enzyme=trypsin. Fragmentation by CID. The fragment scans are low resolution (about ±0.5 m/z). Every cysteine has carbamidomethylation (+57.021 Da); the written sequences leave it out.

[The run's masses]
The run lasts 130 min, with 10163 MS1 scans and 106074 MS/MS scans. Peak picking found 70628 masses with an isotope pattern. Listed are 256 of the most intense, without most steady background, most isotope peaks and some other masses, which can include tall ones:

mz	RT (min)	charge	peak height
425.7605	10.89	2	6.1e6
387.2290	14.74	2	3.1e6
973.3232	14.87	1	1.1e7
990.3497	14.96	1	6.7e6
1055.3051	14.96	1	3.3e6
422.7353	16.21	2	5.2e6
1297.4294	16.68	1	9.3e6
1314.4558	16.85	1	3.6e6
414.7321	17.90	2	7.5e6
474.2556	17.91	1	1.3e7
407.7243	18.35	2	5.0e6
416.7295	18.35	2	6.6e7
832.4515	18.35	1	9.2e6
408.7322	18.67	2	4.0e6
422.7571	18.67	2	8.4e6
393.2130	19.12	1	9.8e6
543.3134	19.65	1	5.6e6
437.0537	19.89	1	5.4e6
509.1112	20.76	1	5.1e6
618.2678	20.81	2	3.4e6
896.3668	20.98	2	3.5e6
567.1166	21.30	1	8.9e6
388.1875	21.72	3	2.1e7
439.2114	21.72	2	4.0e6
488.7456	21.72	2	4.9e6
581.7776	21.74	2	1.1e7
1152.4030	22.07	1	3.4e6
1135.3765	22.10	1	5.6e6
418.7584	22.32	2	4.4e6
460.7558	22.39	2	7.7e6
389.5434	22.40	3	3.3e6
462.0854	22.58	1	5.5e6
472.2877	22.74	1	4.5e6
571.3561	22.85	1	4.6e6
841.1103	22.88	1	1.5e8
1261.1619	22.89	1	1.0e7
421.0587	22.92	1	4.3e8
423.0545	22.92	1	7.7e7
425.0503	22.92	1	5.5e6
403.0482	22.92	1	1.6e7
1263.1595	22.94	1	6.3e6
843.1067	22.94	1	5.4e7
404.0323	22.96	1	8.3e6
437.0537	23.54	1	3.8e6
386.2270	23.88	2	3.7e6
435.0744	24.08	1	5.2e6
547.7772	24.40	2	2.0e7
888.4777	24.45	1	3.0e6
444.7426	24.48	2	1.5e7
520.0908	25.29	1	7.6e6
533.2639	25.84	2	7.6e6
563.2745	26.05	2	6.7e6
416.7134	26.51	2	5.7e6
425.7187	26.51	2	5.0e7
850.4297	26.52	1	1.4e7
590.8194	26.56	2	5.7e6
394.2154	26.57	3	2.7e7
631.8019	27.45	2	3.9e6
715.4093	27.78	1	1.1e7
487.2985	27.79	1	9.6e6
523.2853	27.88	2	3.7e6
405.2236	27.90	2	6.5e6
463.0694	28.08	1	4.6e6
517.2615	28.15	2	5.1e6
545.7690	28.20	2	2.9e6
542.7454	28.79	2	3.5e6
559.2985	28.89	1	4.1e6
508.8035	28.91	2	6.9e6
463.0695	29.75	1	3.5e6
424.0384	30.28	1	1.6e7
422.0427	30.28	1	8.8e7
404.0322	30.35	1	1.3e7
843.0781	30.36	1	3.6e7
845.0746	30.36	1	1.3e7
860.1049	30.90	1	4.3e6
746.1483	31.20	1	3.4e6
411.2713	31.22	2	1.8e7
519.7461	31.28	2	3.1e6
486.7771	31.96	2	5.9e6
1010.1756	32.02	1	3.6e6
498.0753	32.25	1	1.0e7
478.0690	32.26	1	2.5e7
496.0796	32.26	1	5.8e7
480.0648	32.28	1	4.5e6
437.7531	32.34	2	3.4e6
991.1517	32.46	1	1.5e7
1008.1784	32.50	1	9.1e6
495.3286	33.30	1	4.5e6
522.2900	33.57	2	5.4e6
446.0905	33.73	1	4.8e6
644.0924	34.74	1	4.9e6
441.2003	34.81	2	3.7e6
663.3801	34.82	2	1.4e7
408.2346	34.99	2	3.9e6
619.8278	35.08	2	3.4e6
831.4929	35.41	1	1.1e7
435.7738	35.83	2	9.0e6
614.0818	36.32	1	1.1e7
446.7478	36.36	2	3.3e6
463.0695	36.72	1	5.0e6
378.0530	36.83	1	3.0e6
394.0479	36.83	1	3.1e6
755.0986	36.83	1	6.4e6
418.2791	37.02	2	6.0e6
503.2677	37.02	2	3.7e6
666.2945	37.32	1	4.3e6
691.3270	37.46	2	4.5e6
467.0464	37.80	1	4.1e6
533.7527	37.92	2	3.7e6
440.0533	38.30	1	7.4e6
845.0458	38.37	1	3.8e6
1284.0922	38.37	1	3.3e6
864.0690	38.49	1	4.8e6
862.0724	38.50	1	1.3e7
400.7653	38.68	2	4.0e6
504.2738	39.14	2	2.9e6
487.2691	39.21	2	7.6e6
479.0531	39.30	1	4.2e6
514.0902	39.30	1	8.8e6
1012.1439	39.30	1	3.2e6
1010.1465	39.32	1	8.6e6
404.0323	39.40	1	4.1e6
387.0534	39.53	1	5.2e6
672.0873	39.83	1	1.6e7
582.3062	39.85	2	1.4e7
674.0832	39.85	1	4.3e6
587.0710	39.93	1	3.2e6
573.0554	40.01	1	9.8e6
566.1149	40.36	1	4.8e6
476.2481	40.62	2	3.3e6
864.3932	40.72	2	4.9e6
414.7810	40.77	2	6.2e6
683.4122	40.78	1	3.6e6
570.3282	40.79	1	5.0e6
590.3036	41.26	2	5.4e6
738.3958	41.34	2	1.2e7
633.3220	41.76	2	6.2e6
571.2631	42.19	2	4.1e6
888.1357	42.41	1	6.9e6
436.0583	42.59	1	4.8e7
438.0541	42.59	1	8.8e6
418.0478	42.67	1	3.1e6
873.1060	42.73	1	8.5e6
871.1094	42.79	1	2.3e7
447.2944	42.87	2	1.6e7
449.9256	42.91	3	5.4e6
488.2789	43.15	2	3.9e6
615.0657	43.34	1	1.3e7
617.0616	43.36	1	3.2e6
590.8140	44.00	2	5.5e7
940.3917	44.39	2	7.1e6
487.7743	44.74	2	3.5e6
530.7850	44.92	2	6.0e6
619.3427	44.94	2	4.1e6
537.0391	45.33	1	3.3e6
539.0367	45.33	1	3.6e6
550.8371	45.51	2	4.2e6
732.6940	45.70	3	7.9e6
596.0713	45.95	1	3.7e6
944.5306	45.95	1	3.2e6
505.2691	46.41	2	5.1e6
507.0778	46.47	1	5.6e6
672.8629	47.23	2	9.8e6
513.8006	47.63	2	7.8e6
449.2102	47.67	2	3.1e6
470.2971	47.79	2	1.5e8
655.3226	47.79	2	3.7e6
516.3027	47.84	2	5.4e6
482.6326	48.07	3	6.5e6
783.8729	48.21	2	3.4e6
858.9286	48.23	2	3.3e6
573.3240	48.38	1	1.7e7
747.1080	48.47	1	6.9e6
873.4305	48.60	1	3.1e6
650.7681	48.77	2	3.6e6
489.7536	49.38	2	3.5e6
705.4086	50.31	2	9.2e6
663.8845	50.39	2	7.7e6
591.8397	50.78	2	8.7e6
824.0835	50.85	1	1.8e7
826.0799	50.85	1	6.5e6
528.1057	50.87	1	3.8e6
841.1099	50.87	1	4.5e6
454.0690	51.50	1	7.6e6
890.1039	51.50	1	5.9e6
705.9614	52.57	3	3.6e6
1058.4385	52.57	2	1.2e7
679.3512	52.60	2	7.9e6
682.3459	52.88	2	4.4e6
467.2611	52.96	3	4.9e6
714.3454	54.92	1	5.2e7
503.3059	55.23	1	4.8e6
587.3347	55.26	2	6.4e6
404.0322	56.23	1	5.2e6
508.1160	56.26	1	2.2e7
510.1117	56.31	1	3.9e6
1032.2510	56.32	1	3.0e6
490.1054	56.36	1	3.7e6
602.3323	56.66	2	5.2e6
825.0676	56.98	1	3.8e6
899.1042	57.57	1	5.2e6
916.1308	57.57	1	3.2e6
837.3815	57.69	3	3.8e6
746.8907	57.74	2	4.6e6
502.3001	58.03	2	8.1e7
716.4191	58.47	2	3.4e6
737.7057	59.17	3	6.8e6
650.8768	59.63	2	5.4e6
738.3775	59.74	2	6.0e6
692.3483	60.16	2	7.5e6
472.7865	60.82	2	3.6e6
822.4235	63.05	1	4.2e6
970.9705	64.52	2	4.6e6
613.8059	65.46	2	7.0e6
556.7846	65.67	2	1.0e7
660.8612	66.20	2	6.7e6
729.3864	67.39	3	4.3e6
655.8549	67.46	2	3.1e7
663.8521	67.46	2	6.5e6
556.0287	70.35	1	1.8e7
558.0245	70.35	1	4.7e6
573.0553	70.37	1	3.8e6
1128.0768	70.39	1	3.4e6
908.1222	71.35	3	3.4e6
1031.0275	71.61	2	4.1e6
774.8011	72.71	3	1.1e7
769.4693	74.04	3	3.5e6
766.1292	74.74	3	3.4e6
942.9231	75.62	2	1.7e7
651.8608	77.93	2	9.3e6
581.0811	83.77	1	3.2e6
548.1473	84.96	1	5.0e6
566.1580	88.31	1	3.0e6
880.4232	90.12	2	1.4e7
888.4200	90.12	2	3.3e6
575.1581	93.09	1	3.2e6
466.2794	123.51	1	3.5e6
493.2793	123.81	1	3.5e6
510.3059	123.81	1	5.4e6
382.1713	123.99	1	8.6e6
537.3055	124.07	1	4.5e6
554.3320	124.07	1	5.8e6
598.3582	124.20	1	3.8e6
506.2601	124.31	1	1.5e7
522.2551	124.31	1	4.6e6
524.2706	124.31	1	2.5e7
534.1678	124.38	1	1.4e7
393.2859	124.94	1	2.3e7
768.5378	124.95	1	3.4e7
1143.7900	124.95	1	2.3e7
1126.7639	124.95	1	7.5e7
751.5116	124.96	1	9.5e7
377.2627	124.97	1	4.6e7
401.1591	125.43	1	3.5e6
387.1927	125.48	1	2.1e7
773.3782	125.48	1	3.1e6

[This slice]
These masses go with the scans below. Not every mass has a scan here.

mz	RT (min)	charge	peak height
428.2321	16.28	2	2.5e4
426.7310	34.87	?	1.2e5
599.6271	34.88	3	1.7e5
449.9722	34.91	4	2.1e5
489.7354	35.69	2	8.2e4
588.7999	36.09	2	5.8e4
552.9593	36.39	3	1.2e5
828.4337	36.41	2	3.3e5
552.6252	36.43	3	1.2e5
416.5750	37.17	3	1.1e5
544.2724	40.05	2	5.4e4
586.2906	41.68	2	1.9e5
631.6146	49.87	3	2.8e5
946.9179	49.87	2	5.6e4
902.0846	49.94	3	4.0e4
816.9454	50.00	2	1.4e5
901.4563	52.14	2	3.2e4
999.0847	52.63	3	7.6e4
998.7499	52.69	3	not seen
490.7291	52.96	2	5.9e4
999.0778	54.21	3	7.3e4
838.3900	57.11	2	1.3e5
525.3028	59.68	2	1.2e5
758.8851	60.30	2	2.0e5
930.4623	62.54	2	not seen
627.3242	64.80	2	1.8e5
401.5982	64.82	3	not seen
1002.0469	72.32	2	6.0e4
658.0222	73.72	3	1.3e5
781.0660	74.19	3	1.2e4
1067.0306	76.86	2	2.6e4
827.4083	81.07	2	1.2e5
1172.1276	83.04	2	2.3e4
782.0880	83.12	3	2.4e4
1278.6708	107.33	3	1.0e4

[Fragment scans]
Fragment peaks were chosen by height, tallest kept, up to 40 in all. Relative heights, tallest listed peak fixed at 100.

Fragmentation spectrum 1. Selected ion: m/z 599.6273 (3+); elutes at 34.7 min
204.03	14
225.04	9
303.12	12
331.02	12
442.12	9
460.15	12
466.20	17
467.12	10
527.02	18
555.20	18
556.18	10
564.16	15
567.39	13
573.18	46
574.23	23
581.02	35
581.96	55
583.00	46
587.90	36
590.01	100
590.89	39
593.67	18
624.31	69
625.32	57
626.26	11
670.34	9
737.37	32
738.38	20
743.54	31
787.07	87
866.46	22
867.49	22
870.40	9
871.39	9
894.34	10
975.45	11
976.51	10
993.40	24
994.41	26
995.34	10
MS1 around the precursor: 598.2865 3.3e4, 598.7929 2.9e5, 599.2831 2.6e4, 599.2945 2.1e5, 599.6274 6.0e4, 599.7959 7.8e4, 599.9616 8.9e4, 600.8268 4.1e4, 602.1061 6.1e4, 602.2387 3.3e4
Assigned peaks: 787.07 is y15(2+), 743.54 is y14(2+), 593.67 is precursor-18(3+), 555.20 is b12-18(2+) or y10-18(2+), 564.16 is y10(2+) or b12(2+), 225.04 is b2, 870.40 is y7, 670.34 is y5 or b7
Peptide: SHSSTAVGAELSHNFPR
Chance of being right: 90%

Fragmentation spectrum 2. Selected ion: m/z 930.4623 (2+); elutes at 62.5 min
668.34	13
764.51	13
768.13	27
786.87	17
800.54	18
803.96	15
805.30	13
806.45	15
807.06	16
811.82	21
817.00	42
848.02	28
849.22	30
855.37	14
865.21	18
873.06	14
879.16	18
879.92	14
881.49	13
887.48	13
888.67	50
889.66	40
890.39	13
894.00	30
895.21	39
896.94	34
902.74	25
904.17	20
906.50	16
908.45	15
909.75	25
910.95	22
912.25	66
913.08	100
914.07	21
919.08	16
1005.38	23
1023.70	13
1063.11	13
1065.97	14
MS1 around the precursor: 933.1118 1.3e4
Assigned peaks: 1005.38 is b9, 855.37 is y7, 890.39 is b8
Peptide: ILVYQASDDPLYSGYR
Chance of being right: 35%
Not ruled out: none of these 65%

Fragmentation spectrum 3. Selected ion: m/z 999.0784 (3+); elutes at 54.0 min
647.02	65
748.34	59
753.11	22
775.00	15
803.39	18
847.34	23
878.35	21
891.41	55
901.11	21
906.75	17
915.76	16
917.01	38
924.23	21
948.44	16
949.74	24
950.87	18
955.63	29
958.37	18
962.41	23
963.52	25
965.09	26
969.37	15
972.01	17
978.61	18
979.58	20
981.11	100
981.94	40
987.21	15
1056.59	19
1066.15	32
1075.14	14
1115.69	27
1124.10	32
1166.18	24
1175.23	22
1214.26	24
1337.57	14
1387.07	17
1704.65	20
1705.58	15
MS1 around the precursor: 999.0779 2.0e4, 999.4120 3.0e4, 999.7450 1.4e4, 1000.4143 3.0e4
Assigned peaks: 647.02 is y7, 748.34 is y8, 891.41 is y21(2+), 1124.10 is b24(2+), 955.63 is y22(2+), 1115.69 is b24-18(2+), 1214.26 is b11, 1166.18 is b25-18(2+), 847.34 is y9, 753.11 is y18(2+), 1175.23 is b25(2+), 1704.65 is b17, 1056.59 is y24-18(2+), 958.37 is y11-17, 803.39 is b16(2+), 915.76 is b19-18(2+), 1705.58 is b17 iso1, 775.00 is b15(2+), 1075.14 is b23(2+), 1337.57 is b30-18(2+)
Peptide: DFGSENTN[Deamidated]GYQGGYGGVGSGDGAVTGGGDGER
Chance of being right: 45%
Not ruled out: DFGSEN[Deamidated]TNGYQGGYGGVGSGDGAVTGGGDGER 10%; none of these 45%
Same sequence; the site is what is uncertain.

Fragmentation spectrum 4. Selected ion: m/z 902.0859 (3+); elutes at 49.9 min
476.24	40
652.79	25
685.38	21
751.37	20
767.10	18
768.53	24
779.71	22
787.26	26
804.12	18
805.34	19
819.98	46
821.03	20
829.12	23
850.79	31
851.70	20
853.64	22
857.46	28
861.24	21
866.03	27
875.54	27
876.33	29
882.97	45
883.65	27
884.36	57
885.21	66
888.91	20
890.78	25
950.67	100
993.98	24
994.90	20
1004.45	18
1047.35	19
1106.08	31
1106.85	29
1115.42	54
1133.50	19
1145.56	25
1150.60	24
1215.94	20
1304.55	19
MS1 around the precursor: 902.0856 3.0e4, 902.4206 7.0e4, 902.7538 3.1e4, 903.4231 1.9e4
Assigned peaks: 950.67 is y19(2+), 884.36 is b9-18, 1115.42 is b23(2+), 476.24 is y4, 850.79 is b18(2+), 1106.08 is b23-18(2+), 876.33 is y8, 652.79 is y12(2+), 1145.56 is b12, 993.98 is y20(2+), 1150.60 is b24(2+), 805.34 is b8, 1133.50 is y10, 1304.55 is y12, 1004.45 is y9
Peptide: LLESSTSSPGADIAAGNEQDDAVAEEK
Chance of being right: 90%

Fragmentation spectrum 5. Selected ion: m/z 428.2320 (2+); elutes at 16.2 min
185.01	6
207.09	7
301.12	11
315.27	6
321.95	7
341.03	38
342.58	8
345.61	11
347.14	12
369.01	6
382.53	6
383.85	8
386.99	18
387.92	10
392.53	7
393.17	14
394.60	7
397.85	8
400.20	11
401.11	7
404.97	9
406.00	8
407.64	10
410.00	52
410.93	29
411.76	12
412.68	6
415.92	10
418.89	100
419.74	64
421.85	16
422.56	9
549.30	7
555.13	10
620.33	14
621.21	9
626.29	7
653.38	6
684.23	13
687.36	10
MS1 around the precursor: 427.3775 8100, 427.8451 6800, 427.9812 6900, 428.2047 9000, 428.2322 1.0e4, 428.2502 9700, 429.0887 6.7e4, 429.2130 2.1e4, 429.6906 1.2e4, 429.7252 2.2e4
Assigned peaks: 418.89 is precursor-18(2+), 301.12 is y3, 400.20 is y4, 687.36 is y7, 555.13 is b6
Peptide: APESAVPGK
Chance of being right: 35%
Not ruled out: none of these 65%

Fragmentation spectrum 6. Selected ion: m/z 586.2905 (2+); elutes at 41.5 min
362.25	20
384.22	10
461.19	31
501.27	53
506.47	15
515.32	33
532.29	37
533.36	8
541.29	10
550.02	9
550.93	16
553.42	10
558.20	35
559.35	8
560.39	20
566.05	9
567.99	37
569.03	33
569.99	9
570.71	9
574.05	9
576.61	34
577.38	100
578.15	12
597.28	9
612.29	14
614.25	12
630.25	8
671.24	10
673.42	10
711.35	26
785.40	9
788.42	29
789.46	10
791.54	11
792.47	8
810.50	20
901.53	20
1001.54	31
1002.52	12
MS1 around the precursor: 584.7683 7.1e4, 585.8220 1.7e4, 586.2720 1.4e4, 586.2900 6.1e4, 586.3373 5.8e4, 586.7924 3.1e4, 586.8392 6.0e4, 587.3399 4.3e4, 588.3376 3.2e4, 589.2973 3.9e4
Assigned peaks: 577.38 is precursor-18(2+), 501.27 is y3 or b5, 558.20 is y4, 1001.54 is y8, 550.93 is y9(2+), 1002.52 is y8 iso1, 614.25 is b6, 541.29 is y4-17, 671.24 is y5 or b7, 785.40 is y6, 597.28 is b6-17, 559.35 is y4 iso1
Peptide: AVTDNLGYYR
Chance of being right: 99%

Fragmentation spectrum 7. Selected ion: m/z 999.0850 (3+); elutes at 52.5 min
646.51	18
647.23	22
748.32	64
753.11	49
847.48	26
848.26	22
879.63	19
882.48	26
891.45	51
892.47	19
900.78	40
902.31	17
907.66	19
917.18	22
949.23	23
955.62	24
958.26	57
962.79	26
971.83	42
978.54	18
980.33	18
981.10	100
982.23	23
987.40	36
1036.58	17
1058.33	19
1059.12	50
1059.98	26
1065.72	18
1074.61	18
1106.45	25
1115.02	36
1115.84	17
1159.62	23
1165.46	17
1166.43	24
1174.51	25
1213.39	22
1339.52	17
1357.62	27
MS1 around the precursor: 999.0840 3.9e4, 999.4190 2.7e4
Assigned peaks: 748.32 is y8, 891.45 is y21(2+), 753.11 is y18(2+), 1115.02 is b24-18(2+), 847.48 is y9, 882.48 is y21-18(2+), 1174.51 is b25(2+), 955.62 is y22(2+), 1213.39 is b11, 647.23 is y7, 646.51 is y15(2+), 1065.72 is y24(2+) or b23-18(2+), 1074.61 is b23(2+), 1165.46 is b25-18(2+)
Peptide: DFGSENTNGYQGGYGGVGSGDGAVTGGGDGER as its M+1 isotope
Chance of being right: 90%

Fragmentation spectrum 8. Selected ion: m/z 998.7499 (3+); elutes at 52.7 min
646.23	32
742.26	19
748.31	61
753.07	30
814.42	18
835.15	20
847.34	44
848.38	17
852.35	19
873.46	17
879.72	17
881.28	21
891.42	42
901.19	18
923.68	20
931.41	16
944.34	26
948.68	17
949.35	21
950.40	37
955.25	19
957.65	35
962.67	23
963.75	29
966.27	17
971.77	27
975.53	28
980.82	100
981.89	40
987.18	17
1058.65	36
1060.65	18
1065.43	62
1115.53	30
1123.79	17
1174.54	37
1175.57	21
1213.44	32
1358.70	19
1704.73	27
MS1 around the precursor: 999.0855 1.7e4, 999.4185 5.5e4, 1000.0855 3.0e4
Assigned peaks: 1065.43 is y24(2+), 748.31 is y8, 847.34 is y9, 891.42 is y21(2+), 1174.54 is b25(2+), 1213.44 is b11, 646.23 is y15(2+), 753.07 is y18(2+), 975.53 is y11, 881.28 is b18(2+), 955.25 is y22(2+), 852.35 is b17(2+), 848.38 is y9 iso1, 1123.79 is b24(2+)
Peptide: DFGSENTNGYQGGYGGVGSGDGAVTGGGDGER
Chance of being right: 90%

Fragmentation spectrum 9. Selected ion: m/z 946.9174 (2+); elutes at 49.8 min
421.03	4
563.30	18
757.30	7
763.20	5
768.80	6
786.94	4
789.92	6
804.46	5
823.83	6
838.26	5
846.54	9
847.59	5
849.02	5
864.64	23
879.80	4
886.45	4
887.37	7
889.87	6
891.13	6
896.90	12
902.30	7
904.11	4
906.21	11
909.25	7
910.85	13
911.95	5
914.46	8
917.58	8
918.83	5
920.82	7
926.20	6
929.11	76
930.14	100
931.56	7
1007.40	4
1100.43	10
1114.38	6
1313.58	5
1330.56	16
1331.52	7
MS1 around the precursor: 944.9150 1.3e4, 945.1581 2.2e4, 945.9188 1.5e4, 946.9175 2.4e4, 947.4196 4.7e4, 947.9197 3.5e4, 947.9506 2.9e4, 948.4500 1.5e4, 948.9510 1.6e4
Assigned peaks: 563.30 is y5, 1330.56 is b12, 1100.43 is y10, 846.54 is y15(2+), 1331.52 is b12 iso1, 757.30 is y7, 789.92 is y14(2+), 1313.58 is b12-17, 1007.40 is b9, 886.45 is y8
Peptide: SNLSEFDDVEGHPGFDK
Chance of being right: 90%

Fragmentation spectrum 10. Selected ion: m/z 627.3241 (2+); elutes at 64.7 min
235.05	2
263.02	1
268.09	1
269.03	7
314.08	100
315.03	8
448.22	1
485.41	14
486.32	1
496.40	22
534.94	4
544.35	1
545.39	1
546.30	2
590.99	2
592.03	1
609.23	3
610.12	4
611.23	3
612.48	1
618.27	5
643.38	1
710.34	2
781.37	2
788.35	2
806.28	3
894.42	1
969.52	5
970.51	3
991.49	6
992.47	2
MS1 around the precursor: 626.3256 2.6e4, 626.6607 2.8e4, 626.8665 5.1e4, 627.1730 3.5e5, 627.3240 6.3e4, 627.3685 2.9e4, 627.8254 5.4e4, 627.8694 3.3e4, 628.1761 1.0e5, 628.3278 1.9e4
Assigned peaks: 496.40 is y9(2+), 991.49 is y9, 618.27 is precursor-18(2+), 806.28 is b7, 992.47 is b9, 788.35 is b7-18, 448.22 is y4
Peptide: DFPLAVYSVDK
Chance of being right: 99%

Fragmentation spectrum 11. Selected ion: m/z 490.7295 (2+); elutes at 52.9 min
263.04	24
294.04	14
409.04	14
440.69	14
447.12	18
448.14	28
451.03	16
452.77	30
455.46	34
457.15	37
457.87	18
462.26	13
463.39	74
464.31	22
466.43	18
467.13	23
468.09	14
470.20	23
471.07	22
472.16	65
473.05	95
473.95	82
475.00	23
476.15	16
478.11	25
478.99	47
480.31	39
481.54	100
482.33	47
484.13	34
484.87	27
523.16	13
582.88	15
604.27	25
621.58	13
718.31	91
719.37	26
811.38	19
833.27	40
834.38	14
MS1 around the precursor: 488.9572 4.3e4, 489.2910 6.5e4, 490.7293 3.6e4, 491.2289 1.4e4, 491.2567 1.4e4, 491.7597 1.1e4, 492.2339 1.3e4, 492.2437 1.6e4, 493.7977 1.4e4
Assigned peaks: 481.54 is precursor-18(2+), 718.31 is y5, 833.27 is y6, 457.15 is y3, 719.37 is y5 iso1, 604.27 is y4, 263.04 is b2, 294.04 is y2
Peptide: FDNFYFK
Chance of being right: 99%

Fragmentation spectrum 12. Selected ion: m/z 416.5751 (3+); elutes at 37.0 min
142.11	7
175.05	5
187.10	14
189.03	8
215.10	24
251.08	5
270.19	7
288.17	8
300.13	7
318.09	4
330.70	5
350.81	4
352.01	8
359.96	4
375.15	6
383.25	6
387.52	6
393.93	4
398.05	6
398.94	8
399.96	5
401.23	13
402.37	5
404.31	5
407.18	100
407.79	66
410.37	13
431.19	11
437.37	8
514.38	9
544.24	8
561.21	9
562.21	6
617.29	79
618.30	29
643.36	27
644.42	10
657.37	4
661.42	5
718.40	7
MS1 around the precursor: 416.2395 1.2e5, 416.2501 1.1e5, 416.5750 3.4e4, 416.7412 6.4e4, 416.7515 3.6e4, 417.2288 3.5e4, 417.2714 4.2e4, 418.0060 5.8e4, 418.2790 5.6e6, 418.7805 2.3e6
Assigned peaks: 437.37 is b8(2+), 375.15 is y3, 175.05 is y1, 251.08 is b2, 350.81 is y6(2+)
Peptide: LHPLSPEVISR
Chance of being right: 60%
Not ruled out: none of these 40%

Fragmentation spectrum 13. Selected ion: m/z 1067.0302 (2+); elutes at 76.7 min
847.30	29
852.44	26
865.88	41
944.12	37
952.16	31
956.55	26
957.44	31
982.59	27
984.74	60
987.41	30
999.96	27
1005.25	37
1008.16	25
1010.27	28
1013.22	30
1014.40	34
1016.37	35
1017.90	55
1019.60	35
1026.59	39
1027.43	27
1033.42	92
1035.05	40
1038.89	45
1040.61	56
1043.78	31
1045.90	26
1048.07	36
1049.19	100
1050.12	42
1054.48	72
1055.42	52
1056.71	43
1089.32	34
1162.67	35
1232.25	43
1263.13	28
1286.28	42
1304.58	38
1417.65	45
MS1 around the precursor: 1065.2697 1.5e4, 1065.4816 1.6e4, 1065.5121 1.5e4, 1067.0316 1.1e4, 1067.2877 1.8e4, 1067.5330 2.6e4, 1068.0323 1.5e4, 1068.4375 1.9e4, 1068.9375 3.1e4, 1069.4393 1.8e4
Assigned peaks: 1417.65 is y13, 865.88 is y16(2+), 1304.58 is y12, 957.44 is b9, 847.30 is y8
Peptide: SSLDAEILQLSEANASLEDK
Chance of being right: 90%

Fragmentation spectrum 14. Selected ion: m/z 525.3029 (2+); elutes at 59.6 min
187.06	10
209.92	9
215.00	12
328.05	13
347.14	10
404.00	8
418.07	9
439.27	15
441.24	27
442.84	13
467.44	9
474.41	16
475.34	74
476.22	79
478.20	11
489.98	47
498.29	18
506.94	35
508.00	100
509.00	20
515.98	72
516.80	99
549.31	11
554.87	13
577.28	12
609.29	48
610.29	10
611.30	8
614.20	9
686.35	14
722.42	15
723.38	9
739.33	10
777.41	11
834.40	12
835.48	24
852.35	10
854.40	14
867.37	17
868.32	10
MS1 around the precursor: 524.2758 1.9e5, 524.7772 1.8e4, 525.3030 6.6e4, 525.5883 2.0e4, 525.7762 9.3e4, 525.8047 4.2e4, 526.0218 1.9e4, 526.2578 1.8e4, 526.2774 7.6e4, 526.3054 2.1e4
Assigned peaks: 515.98 is precursor-18(2+), 609.29 is y5, 441.24 is b4, 835.48 is y7, 498.29 is b5, 722.42 is y6, 439.27 is y3, 328.05 is b3, 215.00 is b2, 610.29 is y5 iso1, 187.06 is a2, 723.38 is y6 iso1
Peptide: DVLIGLYTR
Chance of being right: 99%

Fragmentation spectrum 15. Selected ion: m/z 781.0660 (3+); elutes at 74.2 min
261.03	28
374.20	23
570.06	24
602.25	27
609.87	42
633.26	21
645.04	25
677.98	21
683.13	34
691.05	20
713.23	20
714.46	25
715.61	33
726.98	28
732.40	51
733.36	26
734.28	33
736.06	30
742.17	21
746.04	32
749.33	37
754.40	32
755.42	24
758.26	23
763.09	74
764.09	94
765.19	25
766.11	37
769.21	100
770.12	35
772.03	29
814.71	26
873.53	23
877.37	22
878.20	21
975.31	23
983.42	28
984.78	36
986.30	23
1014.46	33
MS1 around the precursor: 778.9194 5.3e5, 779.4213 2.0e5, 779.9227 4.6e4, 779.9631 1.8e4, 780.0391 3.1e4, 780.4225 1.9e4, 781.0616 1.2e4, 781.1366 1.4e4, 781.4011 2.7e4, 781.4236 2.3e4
Assigned peaks: 734.28 is b13(2+), 715.61 is y6, 983.42 is b18(2+), 261.03 is y2, 602.25 is y5, 986.30 is y9, 873.53 is y8, 677.98 is b12(2+)
Peptide: YNAALSYTNQDLIASLNLNNK as its M+1 isotope
Chance of being right: 90%

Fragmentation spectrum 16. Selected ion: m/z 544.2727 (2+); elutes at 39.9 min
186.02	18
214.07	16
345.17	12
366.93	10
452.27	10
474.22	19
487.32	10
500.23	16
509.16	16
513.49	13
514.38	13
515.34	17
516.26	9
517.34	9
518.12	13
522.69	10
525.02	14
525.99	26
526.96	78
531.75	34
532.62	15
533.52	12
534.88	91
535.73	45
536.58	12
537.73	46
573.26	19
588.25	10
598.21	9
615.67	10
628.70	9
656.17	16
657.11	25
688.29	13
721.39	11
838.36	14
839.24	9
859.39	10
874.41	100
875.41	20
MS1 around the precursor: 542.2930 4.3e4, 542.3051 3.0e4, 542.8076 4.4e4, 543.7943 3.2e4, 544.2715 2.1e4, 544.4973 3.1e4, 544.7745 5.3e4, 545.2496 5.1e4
Assigned peaks: 874.41 is y8, 534.88 is precursor-18(2+), 875.41 is y8 iso1, 474.22 is y4, 573.26 is y5, 186.02 is a2, 214.07 is b2, 345.17 is y3, 487.32 is y9(2+)
Peptide: NVDDAVEGLR
Chance of being right: 98%

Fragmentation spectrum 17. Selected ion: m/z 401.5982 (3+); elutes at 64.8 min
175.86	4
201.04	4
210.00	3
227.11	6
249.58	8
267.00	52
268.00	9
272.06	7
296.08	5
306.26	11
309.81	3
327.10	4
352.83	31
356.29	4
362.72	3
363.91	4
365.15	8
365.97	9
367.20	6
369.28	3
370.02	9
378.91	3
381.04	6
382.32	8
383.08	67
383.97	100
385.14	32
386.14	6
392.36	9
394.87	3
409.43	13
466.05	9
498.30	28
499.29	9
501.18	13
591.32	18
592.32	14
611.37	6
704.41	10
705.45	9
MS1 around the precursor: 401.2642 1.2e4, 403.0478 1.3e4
Assigned peaks: 352.83 is b7(2+), 498.30 is y4, 591.32 is b6, 409.43 is b8(2+), 306.26 is y5(2+), 704.41 is b7, 466.05 is b9(2+), 499.29 is y4 iso1, 365.15 is b4, 272.06 is y2, 611.37 is y5, 296.08 is b6(2+), 362.72 is y6(2+)
Peptide: HLGGLLILLPR as its M+1 isotope
Chance of being right: 99%

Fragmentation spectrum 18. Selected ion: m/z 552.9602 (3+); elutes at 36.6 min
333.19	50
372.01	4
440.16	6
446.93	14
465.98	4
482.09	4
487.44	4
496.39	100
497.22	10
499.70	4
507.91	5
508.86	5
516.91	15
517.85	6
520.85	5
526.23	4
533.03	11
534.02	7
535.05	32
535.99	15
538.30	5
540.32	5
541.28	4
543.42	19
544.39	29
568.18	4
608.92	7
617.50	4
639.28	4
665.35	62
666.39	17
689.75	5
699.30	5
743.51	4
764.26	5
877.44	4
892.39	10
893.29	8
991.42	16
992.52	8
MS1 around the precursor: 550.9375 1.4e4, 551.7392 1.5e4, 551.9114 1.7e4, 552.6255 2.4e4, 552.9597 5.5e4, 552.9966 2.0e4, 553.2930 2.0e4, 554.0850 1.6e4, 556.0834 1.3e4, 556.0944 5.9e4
Assigned peaks: 496.39 is b14(2+), 665.35 is y7, 333.19 is y7(2+), 666.39 is y7 iso1, 991.42 is b14, 446.93 is y10(2+) or b13(2+), 892.39 is y10 or b13, 992.52 is b14 iso1, 608.92 is b17(2+), 440.16 is y4, 568.18 is y6
Peptide: AGGPGGAPAGAGAVPGAPAPR as its M+1 isotope
Chance of being right: 90%

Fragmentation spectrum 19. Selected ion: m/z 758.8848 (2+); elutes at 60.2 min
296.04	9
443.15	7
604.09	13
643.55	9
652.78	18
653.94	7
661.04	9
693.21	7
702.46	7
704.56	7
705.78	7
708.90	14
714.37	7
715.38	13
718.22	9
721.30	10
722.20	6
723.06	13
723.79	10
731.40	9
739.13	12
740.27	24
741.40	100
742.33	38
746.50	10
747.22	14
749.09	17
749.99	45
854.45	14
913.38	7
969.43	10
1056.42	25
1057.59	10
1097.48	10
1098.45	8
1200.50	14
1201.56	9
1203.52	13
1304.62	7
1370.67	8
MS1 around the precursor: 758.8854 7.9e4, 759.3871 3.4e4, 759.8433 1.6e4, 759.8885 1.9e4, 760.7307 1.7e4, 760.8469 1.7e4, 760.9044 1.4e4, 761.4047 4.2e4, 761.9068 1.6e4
Assigned peaks: 741.40 is y7, 749.99 is precursor-18(2+), 742.33 is y7 iso1, 1056.42 is y10, 652.78 is y12(2+), 854.45 is y8, 1200.50 is b11, 1203.52 is y11, 969.43 is y9, 1057.59 is y10 iso1, 1201.56 is b11 iso1, 296.04 is b3-18, 1370.67 is b13, 913.38 is b8, 693.21 is y13-18(2+), 443.15 is b4-18, 702.46 is y13(2+), 1304.62 is y12
Peptide: [Acetyl]-AVTFSDLHTADGLK
Chance of being right: 99%

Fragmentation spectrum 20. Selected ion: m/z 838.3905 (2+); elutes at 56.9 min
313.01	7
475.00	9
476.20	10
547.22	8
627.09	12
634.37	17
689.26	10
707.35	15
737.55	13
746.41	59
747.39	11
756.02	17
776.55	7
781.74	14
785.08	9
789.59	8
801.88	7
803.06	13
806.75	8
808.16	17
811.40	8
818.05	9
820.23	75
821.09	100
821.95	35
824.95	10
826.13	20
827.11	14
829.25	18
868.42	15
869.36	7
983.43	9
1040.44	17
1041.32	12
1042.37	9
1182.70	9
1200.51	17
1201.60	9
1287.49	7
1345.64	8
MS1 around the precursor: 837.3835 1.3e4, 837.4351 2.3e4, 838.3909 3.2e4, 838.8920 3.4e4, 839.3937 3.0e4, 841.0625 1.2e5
Assigned peaks: 746.41 is y14(2+), 829.25 is precursor-18(2+), 1040.44 is y10, 808.16 is b8, 634.37 is y6, 1200.51 is y11 or b12, 868.42 is y8, 781.74 is y15(2+), 1041.32 is y10 iso1, 476.20 is b5 or y4, 983.43 is y9, 547.22 is y5, 869.36 is y8 iso1, 1287.49 is y12
Peptide: LAFGSCGDSFSATSIR
Chance of being right: 99%

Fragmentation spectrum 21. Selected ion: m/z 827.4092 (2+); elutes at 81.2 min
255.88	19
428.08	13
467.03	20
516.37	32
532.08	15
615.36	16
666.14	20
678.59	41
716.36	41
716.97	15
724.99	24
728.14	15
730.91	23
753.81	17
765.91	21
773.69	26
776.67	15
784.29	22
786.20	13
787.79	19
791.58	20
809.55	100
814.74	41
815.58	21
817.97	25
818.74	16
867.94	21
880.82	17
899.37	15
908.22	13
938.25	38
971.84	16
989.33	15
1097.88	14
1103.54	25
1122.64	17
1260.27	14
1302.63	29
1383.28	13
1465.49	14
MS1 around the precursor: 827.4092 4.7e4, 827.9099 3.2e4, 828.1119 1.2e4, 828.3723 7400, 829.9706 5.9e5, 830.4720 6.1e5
Assigned peaks: 716.36 is y6, 938.25 is b8, 516.37 is y4, 1302.63 is y11, 467.03 is b4, 753.81 is y13(2+), 615.36 is y5
Peptide: FGFDEDNITVLLDR
Chance of being right: 99%

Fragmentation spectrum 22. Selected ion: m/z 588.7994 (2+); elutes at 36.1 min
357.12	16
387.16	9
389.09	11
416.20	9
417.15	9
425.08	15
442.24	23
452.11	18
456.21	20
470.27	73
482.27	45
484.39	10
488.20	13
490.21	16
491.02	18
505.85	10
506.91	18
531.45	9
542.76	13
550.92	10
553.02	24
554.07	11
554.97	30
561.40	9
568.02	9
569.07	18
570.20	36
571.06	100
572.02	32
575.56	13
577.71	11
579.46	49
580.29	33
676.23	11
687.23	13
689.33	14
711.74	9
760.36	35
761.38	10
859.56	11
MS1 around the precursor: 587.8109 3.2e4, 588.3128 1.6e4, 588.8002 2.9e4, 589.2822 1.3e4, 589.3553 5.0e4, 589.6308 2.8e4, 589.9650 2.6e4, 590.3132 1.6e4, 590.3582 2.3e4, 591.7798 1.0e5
Assigned peaks: 579.46 is precursor-18(2+), 760.36 is y7, 490.21 is y4, 689.33 is y6, 488.20 is b5, 687.23 is b7, 389.09 is y3 or a4, 859.56 is y8, 761.38 is y7 iso1, 561.40 is y5, 417.15 is b4
Peptide: GMEVAQATLEK
Chance of being right: 99%

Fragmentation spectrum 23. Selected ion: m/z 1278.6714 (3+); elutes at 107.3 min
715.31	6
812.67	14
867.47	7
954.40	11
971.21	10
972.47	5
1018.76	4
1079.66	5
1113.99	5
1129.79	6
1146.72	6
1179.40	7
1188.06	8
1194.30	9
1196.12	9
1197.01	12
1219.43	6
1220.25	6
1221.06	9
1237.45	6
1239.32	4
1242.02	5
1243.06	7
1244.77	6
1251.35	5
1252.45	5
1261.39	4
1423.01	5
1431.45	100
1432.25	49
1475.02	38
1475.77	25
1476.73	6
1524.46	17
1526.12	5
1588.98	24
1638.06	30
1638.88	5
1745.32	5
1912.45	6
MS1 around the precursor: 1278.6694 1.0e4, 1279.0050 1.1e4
Assigned peaks: 1431.45 is y27(2+), 1475.02 is y28(2+), 1638.06 is y32(2+), 1524.46 is y29(2+), 1197.01 is y35(3+), 954.40 is b11-18 or y27(3+), 971.21 is b21(2+), 867.47 is b10-18, 1244.77 is y37(3+), 715.31 is b8, 972.47 is b11, 1251.35 is b27(2+)
Peptide: TGSVTIVGAVSPPGGDFSDPVTSATLSIVQVFWGLDKK as its M+1 isotope
Chance of being right: 55%
Not ruled out: none of these 45%

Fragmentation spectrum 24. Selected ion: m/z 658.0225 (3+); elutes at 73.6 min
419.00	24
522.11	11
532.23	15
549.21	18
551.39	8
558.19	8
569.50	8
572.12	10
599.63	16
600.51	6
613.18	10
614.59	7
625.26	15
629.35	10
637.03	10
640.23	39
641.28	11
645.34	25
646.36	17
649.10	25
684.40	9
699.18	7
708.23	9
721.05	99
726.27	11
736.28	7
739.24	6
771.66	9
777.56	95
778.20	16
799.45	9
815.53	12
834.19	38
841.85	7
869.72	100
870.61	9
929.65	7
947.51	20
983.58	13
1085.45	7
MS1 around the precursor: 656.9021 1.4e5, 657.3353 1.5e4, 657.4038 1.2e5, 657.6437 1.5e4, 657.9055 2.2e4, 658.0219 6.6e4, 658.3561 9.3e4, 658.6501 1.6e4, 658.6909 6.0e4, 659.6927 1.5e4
Assigned peaks: 869.72 is y15(2+), 721.05 is y12(2+), 777.56 is y13(2+), 834.19 is y14(2+), 645.34 is b6, 419.00 is b4, 549.21 is y9(2+), 599.63 is y10(2+), 532.23 is b5, 983.58 is y8, 739.24 is y6
Peptide: AYALILETNPFDQIVHK
Chance of being right: 99%

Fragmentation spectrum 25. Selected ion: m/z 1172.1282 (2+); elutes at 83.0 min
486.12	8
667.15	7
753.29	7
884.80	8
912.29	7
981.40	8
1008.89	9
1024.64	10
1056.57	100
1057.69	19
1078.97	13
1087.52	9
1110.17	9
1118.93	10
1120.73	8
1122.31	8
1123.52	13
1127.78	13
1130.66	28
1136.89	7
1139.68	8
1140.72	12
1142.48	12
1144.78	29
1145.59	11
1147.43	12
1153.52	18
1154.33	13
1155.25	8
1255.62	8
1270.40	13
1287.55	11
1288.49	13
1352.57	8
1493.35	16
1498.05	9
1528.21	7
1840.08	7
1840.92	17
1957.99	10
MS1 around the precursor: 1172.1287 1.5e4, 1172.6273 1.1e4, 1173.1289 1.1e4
Assigned peaks: 1056.57 is y10, 1057.69 is y10 iso1, 1287.55 is b12, 1957.99 is b18, 1087.52 is b10, 486.12 is b5-18, 1840.08 is y17
Peptide: SIFGVPVEEETVPYPSLIPAAK
Chance of being right: 60%
Not ruled out: none of these 40%

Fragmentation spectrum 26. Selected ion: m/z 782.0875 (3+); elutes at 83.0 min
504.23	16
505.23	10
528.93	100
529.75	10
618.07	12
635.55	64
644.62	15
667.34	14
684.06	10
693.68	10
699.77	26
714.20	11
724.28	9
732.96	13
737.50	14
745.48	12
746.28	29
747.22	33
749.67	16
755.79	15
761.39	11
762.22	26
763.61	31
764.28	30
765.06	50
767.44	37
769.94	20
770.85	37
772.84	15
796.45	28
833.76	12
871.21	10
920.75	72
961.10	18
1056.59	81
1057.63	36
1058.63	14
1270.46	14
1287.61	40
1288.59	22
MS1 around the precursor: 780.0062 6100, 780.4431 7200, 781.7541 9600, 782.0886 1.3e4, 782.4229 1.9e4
Assigned peaks: 528.93 is y10(2+), 1056.59 is y10, 920.75 is y17(2+), 635.55 is b12-18(2+), 1287.61 is b12, 1057.63 is y10 iso1, 796.45 is y8, 1288.59 is b12 iso1, 961.10 is y18-18(2+), 504.23 is b5, 644.62 is b12(2+), 684.06 is b13-18(2+), 693.68 is y13(2+)
Peptide: SIFGVPVEEETVPYPSLIPAAK as its M+1 isotope
Chance of being right: 60%
Not ruled out: none of these 40%

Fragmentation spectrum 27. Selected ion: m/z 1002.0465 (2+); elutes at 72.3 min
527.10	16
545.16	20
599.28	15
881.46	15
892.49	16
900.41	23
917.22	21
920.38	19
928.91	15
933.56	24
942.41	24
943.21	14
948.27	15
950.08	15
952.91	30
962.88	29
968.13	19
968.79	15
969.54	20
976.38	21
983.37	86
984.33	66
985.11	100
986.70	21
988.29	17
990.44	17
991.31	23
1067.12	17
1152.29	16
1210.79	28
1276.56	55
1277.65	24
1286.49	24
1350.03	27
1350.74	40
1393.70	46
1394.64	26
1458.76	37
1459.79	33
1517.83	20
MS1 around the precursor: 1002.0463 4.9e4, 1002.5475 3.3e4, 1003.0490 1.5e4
Assigned peaks: 1276.56 is y13, 1458.76 is b14, 1459.79 is b14 iso1, 1210.79 is b12, 1277.65 is y13 iso1, 942.41 is b19(2+), 991.31 is y10, 545.16 is y6, 1517.83 is y15, 892.49 is y9, 599.28 is b6, 881.46 is b9
Peptide: VETGVIKPGMVVTFGPTGLT
Chance of being right: 99%

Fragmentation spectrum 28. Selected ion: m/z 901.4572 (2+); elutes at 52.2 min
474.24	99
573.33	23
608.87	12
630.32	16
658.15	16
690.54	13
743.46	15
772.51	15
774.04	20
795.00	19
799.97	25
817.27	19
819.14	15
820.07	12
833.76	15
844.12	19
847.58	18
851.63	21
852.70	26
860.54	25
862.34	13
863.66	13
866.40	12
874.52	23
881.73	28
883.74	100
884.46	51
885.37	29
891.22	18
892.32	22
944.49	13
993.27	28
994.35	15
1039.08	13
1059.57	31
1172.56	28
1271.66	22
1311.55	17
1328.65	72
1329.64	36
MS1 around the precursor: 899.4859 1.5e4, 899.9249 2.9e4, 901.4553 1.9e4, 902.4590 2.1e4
Assigned peaks: 474.24 is y4, 1328.65 is b13, 1329.64 is b13 iso1, 1059.57 is y9, 1172.56 is y10, 573.33 is y5, 1271.66 is y11, 892.32 is precursor-18(2+), 1311.55 is b13-17, 630.32 is b7, 743.46 is b8, 944.49 is y8
Peptide: GGPVGYVIDENQVPTTR
Chance of being right: 90%

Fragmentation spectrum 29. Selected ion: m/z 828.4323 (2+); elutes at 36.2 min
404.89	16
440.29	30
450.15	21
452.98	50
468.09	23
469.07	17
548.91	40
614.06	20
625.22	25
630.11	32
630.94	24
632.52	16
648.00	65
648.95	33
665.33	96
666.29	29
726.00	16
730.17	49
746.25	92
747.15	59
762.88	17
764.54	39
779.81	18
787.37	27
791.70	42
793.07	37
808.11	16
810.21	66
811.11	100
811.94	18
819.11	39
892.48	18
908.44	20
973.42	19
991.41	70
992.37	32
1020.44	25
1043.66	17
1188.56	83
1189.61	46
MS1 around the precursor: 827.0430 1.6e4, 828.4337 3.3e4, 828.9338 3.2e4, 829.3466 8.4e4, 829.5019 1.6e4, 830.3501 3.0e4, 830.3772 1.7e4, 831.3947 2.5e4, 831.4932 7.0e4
Assigned peaks: 665.33 is y7, 746.25 is y8-18 or b11-18, 1188.56 is y14, 991.41 is b14, 1189.61 is y14 iso1, 819.11 is precursor-18(2+), 764.54 is y8 or y19(2+), 793.07 is y20(2+), 992.37 is b14 iso1, 440.29 is y4, 666.29 is y7 iso1, 1020.44 is y12, 468.09 is b7, 450.15 is b7-18, 973.42 is b14-18, 892.48 is y10 or b13
Peptide: AGGPGGAPAGAGAVPGAPAPR
Chance of being right: 90%

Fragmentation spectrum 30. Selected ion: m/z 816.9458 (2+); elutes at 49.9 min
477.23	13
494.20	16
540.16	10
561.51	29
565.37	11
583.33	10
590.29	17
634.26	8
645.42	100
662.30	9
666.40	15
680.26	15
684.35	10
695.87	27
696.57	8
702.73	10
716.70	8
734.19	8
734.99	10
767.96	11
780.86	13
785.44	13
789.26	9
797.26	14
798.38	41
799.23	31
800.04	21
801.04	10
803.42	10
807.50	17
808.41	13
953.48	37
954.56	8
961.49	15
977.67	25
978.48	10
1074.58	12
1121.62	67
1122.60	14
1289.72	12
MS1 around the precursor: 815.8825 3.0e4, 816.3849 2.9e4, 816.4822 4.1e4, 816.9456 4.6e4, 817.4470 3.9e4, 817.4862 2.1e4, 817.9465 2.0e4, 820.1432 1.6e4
Assigned peaks: 645.42 is y13(2+), 1121.62 is y11, 953.48 is y9, 561.51 is y11(2+), 695.87 is y14(2+), 494.20 is b5-18, 680.26 is b7, 1122.60 is y11 iso1, 785.44 is y7, 477.23 is y9(2+), 1074.58 is b11, 1289.72 is y13, 662.30 is b7-18, 954.56 is y9 iso1
Peptide: EITPAPAPAPEVVDVK
Chance of being right: 90%

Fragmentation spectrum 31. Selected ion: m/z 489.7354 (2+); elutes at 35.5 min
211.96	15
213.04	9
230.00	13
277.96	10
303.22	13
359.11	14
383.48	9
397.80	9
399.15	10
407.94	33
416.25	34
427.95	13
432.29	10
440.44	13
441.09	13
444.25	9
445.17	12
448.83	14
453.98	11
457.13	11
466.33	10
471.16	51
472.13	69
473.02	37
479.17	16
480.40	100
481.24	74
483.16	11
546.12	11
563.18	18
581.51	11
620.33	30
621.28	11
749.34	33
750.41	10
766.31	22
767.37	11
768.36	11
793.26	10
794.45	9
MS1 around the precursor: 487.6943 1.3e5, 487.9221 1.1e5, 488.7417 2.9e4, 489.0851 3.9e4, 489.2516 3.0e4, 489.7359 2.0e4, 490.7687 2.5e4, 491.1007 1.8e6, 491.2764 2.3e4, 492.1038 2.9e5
Assigned peaks: 480.40 is precursor-18(2+), 416.25 is y3, 749.34 is y6, 620.33 is y5, 563.18 is b5, 211.96 is b2-18, 359.11 is b3, 230.00 is b2, 303.22 is y2, 621.28 is y5 iso1, 546.12 is b5-17, 432.29 is y7(2+), 399.15 is b4-17 or y3-17, 750.41 is y6 iso1
Peptide: DNEGFLQR
Chance of being right: 99%

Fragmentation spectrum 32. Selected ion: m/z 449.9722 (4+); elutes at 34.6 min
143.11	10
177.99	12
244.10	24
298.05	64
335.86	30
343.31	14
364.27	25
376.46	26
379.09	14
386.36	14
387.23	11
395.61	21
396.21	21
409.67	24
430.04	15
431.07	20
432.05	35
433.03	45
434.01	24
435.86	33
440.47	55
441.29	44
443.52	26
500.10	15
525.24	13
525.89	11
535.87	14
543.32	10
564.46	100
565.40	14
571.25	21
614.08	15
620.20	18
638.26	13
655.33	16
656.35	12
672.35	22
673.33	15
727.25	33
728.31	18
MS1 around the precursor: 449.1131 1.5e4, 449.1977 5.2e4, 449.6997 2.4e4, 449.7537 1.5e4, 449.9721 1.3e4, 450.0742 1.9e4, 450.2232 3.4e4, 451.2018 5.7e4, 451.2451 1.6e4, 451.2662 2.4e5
Assigned peaks: 564.46 is y10(2+) or b12(2+), 727.25 is b8, 435.86 is y7(2+), 335.86 is b7(2+) or y5(2+), 364.27 is b8(2+), 409.67 is y11(3+), 571.25 is b6, 728.31 is b8 iso1, 500.10 is b5 or y8(2+), 614.08 is y11(2+), 379.09 is y6(2+), 535.87 is y9(2+)
Peptide: SHSSTAVGAELSHNFPR
Chance of being right: 99%

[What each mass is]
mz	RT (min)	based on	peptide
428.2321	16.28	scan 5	APESAVPGK (only a guess)
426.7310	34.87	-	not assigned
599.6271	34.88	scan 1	SHSSTAVGAELSHNFPR
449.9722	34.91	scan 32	SHSSTAVGAELSHNFPR
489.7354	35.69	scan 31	DNEGFLQR
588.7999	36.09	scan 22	GMEVAQATLEK
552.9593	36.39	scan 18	AGGPGGAPAGAGAVPGAPAPR as its M+1 isotope
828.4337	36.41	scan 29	AGGPGGAPAGAGAVPGAPAPR
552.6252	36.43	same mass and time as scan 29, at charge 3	AGGPGGAPAGAGAVPGAPAPR
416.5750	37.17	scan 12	LHPLSPEVISR (uncertain)
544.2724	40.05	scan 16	NVDDAVEGLR
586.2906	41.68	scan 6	AVTDNLGYYR
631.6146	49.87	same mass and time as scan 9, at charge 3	SNLSEFDDVEGHPGFDK
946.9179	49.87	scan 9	SNLSEFDDVEGHPGFDK
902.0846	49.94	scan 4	LLESSTSSPGADIAAGNEQDDAVAEEK
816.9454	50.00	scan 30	EITPAPAPAPEVVDVK
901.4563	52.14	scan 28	GGPVGYVIDENQVPTTR
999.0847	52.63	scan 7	DFGSENTNGYQGGYGGVGSGDGAVTGGGDGER as its M+1 isotope
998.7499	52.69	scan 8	DFGSENTNGYQGGYGGVGSGDGAVTGGGDGER
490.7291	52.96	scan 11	FDNFYFK
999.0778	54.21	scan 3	DFGSENTN[Deamidated]GYQGGYGGVGSGDGAVTGGGDGER (only a guess)
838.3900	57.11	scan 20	LAFGSCGDSFSATSIR
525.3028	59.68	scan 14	DVLIGLYTR
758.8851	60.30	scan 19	[Acetyl]-AVTFSDLHTADGLK
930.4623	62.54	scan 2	ILVYQASDDPLYSGYR (only a guess)
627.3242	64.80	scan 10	DFPLAVYSVDK
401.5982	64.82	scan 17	HLGGLLILLPR as its M+1 isotope
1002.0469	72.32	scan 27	VETGVIKPGMVVTFGPTGLT
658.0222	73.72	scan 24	AYALILETNPFDQIVHK
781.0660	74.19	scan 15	YNAALSYTNQDLIASLNLNNK as its M+1 isotope
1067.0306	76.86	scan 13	SSLDAEILQLSEANASLEDK
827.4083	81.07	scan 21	FGFDEDNITVLLDR
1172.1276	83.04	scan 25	SIFGVPVEEETVPYPSLIPAAK (uncertain)
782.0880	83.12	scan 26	SIFGVPVEEETVPYPSLIPAAK as its M+1 isotope (uncertain)
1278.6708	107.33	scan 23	TGSVTIVGAVSPPGGDFSDPVTSATLSIVQVFWGLDKK as its M+1 isotope (uncertain)